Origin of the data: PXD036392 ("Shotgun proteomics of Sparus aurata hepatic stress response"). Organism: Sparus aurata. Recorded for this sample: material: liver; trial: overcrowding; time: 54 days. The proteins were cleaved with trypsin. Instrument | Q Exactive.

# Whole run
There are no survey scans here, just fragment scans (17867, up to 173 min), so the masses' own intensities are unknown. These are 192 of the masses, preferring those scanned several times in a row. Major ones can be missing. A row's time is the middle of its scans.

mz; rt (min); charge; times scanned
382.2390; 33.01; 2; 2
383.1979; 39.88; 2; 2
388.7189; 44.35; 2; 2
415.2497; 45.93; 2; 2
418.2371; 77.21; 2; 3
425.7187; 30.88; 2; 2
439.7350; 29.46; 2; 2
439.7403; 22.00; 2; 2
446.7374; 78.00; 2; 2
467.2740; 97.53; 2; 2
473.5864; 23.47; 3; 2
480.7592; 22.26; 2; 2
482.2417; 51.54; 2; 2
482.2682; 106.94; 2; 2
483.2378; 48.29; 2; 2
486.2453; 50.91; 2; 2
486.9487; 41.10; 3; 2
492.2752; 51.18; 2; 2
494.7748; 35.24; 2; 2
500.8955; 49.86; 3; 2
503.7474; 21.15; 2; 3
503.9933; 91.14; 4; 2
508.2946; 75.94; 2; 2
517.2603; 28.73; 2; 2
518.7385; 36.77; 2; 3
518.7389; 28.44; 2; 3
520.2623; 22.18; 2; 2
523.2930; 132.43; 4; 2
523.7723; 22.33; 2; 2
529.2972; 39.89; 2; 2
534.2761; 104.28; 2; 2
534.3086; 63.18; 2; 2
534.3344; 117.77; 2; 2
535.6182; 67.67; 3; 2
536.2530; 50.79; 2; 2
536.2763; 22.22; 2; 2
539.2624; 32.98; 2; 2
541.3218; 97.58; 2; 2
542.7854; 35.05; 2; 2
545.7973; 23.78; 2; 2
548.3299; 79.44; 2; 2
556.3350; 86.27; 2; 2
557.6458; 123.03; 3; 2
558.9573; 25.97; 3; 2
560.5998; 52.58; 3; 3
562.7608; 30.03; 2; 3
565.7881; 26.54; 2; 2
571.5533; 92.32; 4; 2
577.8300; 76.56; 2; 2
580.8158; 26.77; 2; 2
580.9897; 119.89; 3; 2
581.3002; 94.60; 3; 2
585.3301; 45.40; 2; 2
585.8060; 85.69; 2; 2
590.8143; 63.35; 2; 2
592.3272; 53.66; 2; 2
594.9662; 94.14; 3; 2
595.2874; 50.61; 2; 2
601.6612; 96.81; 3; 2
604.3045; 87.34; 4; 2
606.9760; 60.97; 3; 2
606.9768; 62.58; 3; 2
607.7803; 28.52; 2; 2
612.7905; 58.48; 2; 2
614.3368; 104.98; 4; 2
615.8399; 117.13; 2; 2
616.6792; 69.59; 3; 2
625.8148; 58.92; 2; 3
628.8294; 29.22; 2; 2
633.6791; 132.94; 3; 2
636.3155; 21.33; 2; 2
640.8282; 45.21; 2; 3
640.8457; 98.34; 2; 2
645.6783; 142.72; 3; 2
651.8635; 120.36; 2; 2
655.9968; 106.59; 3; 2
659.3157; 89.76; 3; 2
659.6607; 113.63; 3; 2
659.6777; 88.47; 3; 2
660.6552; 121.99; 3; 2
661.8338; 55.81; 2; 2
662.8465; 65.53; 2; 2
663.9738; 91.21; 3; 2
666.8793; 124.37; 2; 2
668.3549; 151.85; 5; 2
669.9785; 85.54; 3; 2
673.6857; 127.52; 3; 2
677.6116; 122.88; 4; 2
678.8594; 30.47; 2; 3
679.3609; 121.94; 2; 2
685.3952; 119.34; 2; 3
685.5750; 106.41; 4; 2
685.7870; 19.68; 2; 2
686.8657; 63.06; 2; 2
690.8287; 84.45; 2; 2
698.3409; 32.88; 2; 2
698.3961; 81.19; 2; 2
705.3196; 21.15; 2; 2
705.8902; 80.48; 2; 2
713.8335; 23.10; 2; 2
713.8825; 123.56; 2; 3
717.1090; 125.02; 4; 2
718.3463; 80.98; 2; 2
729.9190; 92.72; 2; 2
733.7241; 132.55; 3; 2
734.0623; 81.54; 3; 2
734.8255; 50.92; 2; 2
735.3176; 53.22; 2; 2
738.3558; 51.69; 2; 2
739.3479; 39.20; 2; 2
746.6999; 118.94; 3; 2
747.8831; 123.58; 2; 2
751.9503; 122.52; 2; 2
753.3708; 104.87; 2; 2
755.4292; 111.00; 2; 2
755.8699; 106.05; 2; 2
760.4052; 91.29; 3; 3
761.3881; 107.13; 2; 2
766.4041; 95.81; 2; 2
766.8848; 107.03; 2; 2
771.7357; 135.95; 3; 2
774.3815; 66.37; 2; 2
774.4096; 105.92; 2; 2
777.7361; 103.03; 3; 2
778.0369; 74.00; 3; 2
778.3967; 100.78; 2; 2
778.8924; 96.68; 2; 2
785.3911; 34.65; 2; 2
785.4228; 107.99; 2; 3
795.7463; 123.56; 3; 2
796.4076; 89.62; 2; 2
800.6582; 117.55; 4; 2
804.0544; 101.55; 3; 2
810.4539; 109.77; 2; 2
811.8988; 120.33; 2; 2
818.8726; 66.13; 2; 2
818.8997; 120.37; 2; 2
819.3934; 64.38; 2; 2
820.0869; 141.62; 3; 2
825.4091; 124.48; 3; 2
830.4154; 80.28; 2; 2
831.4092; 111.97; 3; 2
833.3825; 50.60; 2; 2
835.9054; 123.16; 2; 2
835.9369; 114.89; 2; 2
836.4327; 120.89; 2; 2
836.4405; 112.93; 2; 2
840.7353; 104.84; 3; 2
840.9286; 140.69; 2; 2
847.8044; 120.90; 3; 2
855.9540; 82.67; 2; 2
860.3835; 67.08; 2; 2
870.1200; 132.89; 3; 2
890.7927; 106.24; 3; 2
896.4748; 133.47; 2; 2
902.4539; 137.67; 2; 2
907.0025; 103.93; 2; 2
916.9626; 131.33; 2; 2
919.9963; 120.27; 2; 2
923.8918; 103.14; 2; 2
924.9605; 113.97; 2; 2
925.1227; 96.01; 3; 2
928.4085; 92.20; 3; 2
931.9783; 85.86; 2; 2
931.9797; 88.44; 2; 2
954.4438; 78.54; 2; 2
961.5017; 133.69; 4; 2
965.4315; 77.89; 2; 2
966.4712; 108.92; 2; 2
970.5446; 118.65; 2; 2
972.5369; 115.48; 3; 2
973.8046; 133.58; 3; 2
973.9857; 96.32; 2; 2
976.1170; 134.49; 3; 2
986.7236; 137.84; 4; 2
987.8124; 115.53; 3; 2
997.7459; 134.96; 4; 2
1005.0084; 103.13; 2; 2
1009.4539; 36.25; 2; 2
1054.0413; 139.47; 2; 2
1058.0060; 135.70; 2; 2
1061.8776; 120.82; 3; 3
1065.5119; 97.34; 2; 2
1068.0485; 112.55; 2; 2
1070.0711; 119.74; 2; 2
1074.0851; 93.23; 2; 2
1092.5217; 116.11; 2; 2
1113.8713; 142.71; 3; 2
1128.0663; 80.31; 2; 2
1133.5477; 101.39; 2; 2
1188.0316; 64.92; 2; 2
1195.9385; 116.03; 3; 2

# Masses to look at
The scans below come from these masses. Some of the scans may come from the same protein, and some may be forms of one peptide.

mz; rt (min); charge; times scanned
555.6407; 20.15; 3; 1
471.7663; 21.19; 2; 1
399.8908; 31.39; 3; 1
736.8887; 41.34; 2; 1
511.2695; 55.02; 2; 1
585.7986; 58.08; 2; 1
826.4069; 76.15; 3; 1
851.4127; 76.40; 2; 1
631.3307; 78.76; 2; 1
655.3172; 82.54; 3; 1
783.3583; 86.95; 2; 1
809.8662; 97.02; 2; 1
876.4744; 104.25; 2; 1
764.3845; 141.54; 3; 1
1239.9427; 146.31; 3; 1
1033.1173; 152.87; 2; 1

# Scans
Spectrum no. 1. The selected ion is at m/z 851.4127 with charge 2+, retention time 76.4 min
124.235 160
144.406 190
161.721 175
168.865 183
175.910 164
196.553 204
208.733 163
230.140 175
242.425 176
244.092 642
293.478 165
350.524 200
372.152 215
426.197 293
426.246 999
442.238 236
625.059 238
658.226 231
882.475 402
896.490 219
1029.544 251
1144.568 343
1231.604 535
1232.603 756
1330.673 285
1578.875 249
Call: AGDQVSDFSQQLPGPR
Est. probability: 90%
Other candidates: none close
Labelled peaks: 244.09 [b3]; 372.15 [b4]; 426.25 [y4]; 882.48 [y8]; 1029.54 [y9]; 1144.57 [y10]; 1231.60 [y11]; 1232.60 [y11 M+1]; 1330.67 [y12]

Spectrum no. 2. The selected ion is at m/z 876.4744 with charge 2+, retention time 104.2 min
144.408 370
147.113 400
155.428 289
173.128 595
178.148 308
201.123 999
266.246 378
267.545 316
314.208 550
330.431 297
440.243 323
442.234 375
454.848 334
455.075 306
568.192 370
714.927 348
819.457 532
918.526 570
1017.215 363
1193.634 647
Call: SLLSSATSSVGQSLTSVK
Est. probability: 90%
Other candidates: none close
Labelled peaks: 147.11 [y1]; 173.13 [a2]; 201.12 [b2]; 314.21 [b3]; 819.46 [y8]; 918.53 [y9]; 1193.63 [y12]

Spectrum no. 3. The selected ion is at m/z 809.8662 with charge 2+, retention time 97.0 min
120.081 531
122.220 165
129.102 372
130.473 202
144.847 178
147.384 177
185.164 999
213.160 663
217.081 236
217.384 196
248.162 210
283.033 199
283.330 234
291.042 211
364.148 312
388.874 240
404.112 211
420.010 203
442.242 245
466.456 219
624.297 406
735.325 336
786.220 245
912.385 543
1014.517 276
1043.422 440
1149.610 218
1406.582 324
Call: VITDFMC[Carbamidomethyl]QGGDFTK
Est. probability: 90%
Other candidates: none close
Labelled peaks: 120.08 [imm(F)]; 129.10 [y1-H2O]; 185.16 [a2]; 213.16 [b2]; 217.08 [internal-TD]; 248.16 [y2]; 364.15 [internal-TDF]; 624.30 [y6]; 735.33 [y7-NH3]; 912.39 [y8]; 1043.42 [y9]; 1406.58 [y12]

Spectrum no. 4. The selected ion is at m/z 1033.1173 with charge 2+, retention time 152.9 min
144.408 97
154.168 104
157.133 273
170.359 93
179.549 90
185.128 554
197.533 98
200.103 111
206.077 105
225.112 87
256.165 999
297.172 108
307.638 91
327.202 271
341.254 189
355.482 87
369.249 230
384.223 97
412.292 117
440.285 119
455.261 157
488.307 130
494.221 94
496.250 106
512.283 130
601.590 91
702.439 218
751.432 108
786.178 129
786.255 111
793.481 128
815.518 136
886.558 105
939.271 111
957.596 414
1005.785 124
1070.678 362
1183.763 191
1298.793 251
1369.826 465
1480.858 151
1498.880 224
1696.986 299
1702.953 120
Call: ALAIAQQADIIAALTLEVLK
Est. probability: 99%
Other candidates: none close
Labelled peaks: 157.13 [a2]; 185.13 [b2]; 200.10 [internal-AQ]; 256.17 [b3]; 341.25 [y3-H2O]; 369.25 [b4]; 384.22 [internal-AIAQ]; 412.29 [a5]; 440.29 [b5]; 488.31 [y4]; 702.44 [y6]; 815.52 [y7]; 886.56 [y8]; 957.60 [y9]; 1070.68 [y10]; 1183.76 [y11]; 1298.79 [y12]; 1369.83 [y13]; 1480.86 [y14-NH3]; 1696.99 [y16]

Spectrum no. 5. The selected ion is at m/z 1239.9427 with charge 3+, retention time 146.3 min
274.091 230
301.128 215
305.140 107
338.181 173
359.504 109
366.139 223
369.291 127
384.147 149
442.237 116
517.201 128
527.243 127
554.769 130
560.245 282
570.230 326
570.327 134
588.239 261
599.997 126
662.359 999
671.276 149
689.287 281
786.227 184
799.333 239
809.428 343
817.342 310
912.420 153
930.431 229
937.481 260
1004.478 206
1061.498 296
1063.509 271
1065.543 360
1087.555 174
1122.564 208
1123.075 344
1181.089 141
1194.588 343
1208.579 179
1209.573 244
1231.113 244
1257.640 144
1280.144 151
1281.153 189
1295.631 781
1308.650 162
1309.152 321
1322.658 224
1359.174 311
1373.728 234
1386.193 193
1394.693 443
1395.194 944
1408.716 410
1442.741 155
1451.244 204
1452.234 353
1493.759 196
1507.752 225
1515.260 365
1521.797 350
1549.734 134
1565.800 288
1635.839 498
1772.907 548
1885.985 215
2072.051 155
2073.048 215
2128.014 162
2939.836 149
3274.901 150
Call: TADGGWTQIATGVTDATGEIHNLITEQQFPAGVYR
Est. probability: 99%
Other candidates: none close
Labelled peaks: 301.13 [internal-GGW]; 338.18 [y2]; 384.15 [b5-H2O]; 560.25 [a6]; 570.23 [b6-H2O]; 588.24 [b6]; 662.36 [y6]; 671.28 [b7-H2O]; 689.29 [b7]; 799.33 [b8-H2O]; 809.43 [y7]; 817.34 [b8]; 912.42 [b9-H2O]; 930.43 [b9]; 937.48 [y8]; 1065.54 [y9]; 1122.56 [y20++]; 1123.08 [y20++ M+1]; 1194.59 [y10]; 1280.14 [y23++]; 1295.63 [y11]; 1308.65 [y24++]; 1309.15 [y24++ M+1]; 1359.17 [y25++]; 1386.19 [y26-NH3++]; 1394.69 [y26++]; 1395.19 [y26++ M+1]; 1408.72 [y12]; 1451.24 [y27++]; 1515.26 [y28++]; 1521.80 [y13]; 1565.80 [y29++]; 1635.84 [y14]; 1772.91 [y15]; 1885.99 [y16]; 2072.05 [y18]; 2073.05 [y18 M+1]

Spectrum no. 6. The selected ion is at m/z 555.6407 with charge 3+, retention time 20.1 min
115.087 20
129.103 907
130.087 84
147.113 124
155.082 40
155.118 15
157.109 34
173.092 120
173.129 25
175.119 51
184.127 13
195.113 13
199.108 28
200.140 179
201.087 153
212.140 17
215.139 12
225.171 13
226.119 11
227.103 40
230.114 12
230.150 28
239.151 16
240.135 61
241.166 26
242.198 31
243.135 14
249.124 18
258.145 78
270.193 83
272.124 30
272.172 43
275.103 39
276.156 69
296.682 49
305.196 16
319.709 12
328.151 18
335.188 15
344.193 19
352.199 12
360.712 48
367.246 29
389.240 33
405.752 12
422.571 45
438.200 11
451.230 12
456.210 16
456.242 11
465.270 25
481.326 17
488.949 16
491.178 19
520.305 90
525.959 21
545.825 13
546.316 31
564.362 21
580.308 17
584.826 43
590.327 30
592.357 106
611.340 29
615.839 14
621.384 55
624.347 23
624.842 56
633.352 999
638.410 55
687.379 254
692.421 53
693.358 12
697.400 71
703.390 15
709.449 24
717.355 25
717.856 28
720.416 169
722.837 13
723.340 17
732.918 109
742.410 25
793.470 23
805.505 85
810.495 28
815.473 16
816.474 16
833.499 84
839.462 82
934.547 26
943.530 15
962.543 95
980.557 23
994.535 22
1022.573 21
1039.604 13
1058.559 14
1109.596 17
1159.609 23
Call: AEAKPETQTAPLRPR
Est. probability: 99%
Other candidates: none close
Labelled peaks: 157.11 [y1-H2O]; 173.09 [a2]; 175.12 [y1]; 201.09 [b2]; 240.14 [b5-H2O++]; 272.12 [b3]; 272.17 [y2]; 319.71 [y5++]; 328.15 [internal-PET]; 405.75 [y7++]; 456.21 [internal-PETQ]; 465.27 [y12+++]; 488.95 [y13+++]; 520.31 [y9++]; 584.83 [y10++]; 621.38 [y5-NH3]; 624.35 [y11-H2O++]; 624.84 [y11-NH3++]; 633.35 [y11++]; 638.41 [y5]; 692.42 [y6-NH3]; 697.40 [y12++]; 709.45 [y6]; 732.92 [y13++]; 793.47 [y7-NH3]; 810.50 [y7]; 1022.57 [y9-NH3]; 1039.60 [y9]
Likely co-fragmented peptide: RLPPQQIEK [z=2] - 147.11 [y1]; 270.19 [b2]; 276.16 [y2]; 367.25 [b3]; 389.24 [y3]; 592.36 [b5]; 720.42 [b6]; 742.41 [y6]; 833.50 [b7]; 839.46 [y7]; 962.54 [b8]

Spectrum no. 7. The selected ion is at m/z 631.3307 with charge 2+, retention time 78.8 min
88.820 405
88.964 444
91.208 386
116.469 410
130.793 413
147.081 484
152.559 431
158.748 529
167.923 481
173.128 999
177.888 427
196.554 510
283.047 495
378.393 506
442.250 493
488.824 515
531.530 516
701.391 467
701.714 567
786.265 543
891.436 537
Call: unidentified

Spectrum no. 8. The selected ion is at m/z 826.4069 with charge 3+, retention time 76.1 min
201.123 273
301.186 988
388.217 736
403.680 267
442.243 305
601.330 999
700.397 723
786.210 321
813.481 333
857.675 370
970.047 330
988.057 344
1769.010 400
Call: QGTFHSQQSLDYGSQLVGGVSPGK
Est. probability: 60%
Other candidates: other (prob. 40%)
Labelled peaks: 201.12 [internal-SL]; 301.19 [y3]; 388.22 [y4]; 601.33 [y7]; 700.40 [y8]; 813.48 [y9]

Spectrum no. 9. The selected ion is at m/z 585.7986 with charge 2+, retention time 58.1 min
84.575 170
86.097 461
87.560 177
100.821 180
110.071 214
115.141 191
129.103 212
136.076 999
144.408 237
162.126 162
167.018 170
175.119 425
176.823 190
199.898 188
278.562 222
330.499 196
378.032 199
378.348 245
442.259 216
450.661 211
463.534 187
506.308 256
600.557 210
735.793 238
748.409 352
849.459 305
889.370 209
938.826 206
Call: no confident match

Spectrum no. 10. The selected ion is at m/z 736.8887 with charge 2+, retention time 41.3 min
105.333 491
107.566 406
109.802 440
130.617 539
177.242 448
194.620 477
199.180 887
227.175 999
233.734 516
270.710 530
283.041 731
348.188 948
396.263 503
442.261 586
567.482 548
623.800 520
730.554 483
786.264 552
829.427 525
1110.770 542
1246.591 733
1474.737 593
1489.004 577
Call: LLAGLEADRADGSGK
Est. probability: 60%
Other candidates: other (prob. 40%)
Labelled peaks: 199.18 [a2]; 227.18 [b2]; 348.19 [y4]; 623.80 [y13++]; 1246.59 [y13]

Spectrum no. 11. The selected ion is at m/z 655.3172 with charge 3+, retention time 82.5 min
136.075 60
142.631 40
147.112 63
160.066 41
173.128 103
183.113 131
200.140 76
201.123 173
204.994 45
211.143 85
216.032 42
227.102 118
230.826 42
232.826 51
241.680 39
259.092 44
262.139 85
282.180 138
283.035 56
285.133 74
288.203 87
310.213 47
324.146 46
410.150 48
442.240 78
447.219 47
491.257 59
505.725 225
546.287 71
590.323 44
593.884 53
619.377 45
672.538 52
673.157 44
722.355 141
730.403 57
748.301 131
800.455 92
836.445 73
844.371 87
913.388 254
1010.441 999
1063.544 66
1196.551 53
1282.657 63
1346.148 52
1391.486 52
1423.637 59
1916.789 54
Call: HFSGFGDISTNAAIVANDK
Est. probability: 85%
Other candidates: other (prob. 15%)
Labelled peaks: 147.11 [y1]; 262.14 [y2]; 285.13 [b2]; 447.22 [y4]; 546.29 [y5]; 730.40 [y7]; 748.30 [b7]

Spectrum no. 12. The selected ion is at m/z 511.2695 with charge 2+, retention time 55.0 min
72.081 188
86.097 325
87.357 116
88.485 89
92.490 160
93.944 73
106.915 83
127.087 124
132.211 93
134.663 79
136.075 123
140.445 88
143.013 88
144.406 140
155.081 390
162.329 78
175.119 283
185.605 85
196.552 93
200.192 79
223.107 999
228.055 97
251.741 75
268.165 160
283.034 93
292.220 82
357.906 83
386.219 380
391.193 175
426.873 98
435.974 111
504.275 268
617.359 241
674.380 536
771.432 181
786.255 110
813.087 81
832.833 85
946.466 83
Call: SYPGLITDR
Est. probability: 99%
Other candidates: none close
Labelled peaks: 86.10 [imm(L/I)]; 127.09 [internal-PG-CO]; 136.08 [imm(Y)]; 155.08 [internal-PG]; 175.12 [y1]; 223.11 [a2]; 268.17 [internal-PGL]; 386.22 [y7++]; 391.19 [y3]; 504.28 [y4]; 617.36 [y5]; 674.38 [y6]; 771.43 [y7]

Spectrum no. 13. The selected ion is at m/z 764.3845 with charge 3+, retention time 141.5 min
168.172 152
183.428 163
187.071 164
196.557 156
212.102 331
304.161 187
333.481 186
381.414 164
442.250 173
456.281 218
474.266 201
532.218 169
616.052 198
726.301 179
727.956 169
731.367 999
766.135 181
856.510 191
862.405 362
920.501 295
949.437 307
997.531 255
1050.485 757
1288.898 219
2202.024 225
Call: EGLALINGTQMITSMGAEAVER
Est. probability: 90%
Other candidates: none close
Labelled peaks: 187.07 [b2]; 304.16 [y2]; 474.27 [y4]; 731.37 [y7]; 862.41 [y8]; 949.44 [y9]; 997.53 [b10]; 1050.49 [y10]

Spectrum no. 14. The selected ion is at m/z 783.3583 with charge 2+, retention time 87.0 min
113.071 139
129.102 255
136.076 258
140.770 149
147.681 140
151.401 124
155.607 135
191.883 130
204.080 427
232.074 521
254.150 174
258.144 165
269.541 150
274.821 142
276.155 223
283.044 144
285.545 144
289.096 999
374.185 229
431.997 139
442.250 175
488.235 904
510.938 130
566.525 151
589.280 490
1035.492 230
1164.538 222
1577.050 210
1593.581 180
Call: C[Carbamidomethyl]AGIEFDAITPDEK
Est. probability: 99%
Other candidates: none close
Labelled peaks: 129.10 [y1-H2O]; 204.08 [a2]; 232.07 [b2]; 258.14 [y2-H2O]; 276.16 [y2]; 289.10 [b3]; 488.24 [y4]; 589.28 [y5]; 1035.49 [y9]; 1164.54 [y10]

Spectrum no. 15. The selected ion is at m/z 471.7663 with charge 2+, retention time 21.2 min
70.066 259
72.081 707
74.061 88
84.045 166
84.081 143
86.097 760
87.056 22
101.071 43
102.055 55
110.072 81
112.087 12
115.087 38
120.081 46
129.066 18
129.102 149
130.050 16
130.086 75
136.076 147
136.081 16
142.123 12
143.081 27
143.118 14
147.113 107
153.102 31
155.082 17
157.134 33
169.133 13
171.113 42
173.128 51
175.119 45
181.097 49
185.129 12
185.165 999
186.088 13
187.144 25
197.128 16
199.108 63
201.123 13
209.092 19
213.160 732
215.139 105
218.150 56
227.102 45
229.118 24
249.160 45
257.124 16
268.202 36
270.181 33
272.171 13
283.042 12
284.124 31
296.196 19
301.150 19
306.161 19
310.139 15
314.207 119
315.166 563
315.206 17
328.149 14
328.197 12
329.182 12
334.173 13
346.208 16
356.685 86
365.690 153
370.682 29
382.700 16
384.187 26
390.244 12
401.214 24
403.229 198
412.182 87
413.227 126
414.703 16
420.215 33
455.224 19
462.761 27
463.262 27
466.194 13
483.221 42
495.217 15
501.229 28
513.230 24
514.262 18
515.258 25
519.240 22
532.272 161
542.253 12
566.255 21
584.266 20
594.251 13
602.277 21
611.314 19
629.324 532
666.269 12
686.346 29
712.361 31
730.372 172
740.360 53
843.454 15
Call: VLTPEGQAK
Est. probability: 99%
Other candidates: none close
Labelled peaks: 70.07 [imm(P)]; 72.08 [imm(V)]; 74.06 [imm(T)]; 84.05 [imm(E-H2O)]; 84.08 [imm(K-NH3)]; 86.10 [imm(L/I)]; 101.07 [imm(Q)]; 102.06 [imm(E)]; 129.10 [y1-H2O]; 130.09 [y1-NH3]; 147.11 [y1]; 171.11 [internal-TP-CO]; 181.10 [internal-TP-H2O]; 185.17 [a2]; 186.09 [internal-GQ]; 187.14 [internal-LT-CO]; 197.13 [internal-LT-H2O]; 199.11 [internal-TP]; 201.12 [y2-NH3]; 209.09 [internal-PE-H2O]; 213.16 [b2]; 215.14 [internal-LT]; 218.15 [y2]; 227.10 [internal-PE]; 257.12 [internal-GQA]; 284.12 [internal-PEG]; 296.20 [b3-H2O]; 306.16 [y6-H2O++]; 310.14 [internal-TPE-H2O]; 314.21 [b3]; 315.17 [y6++]; 328.15 [internal-TPE]; 328.20 [y3-H2O]; 329.18 [y3-NH3]; 346.21 [y3]; 356.69 [y7-H2O++]; 365.69 [y7++]; 403.23 [y4]; 412.18 [internal-PEGQ]; 413.23 [y8-H2O++]; 462.76 [p-H2O++]; 463.26 [p-H2O++ M+1]; 483.22 [internal-PEGQA]; 514.26 [y5-H2O]; 532.27 [y5]; 611.31 [y6-H2O]; 629.32 [y6]; 712.36 [y7-H2O]; 730.37 [y7]; 843.45 [y8]

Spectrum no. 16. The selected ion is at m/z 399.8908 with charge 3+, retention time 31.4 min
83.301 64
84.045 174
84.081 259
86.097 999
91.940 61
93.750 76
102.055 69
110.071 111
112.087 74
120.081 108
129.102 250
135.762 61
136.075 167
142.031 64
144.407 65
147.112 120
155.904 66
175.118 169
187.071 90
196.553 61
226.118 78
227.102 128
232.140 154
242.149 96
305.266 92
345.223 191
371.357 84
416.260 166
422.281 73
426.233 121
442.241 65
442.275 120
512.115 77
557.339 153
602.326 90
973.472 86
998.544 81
Call: unidentified

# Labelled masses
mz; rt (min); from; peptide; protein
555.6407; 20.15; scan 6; AEAKPETQTAPLRPR; G3BP2
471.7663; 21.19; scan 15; VLTPEGQAK; hpda
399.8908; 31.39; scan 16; unknown; -
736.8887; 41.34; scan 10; LLAGLEADRADGSGK (uncertain); SEPHS2, if the peptide is right
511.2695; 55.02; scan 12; SYPGLITDR; trypsin (A0A671WIX1)
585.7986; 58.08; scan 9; unknown; -
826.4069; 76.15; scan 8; QGTFHSQQSLDYGSQLVGGVSPGK (uncertain); SUCLG1, if the peptide is right
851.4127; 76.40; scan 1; AGDQVSDFSQQLPGPR; SEPHS2
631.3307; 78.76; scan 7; unknown; -
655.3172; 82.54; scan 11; HFSGFGDISTNAAIVANDK; a variant or close relative of HBE1
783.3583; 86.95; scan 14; C[Carbamidomethyl]AGIEFDAITPDEK; hpxb
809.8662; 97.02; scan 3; VITDFMC[Carbamidomethyl]QGGDFTK; Peptidyl-prolyl cis-trans isomerase (A0A671YKH6)
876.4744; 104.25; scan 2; SLLSSATSSVGQSLTSVK; FAM114A1
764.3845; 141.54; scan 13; EGLALINGTQMITSMGAEAVER; HAL
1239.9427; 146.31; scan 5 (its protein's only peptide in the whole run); TADGGWTQIATGVTDATGEIHNLITEQQFPAGVYR; Transthyretin (Q9PTT3) (rests on one peptide)
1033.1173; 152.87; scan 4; ALAIAQQADIIAALTLEVLK; HAL

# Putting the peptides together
- Scans 4 and 13: 2 peptides of Histidine ammonia-lyase (HAL, A0A671U271). These scans cover residues 331-372 of its 684 residues.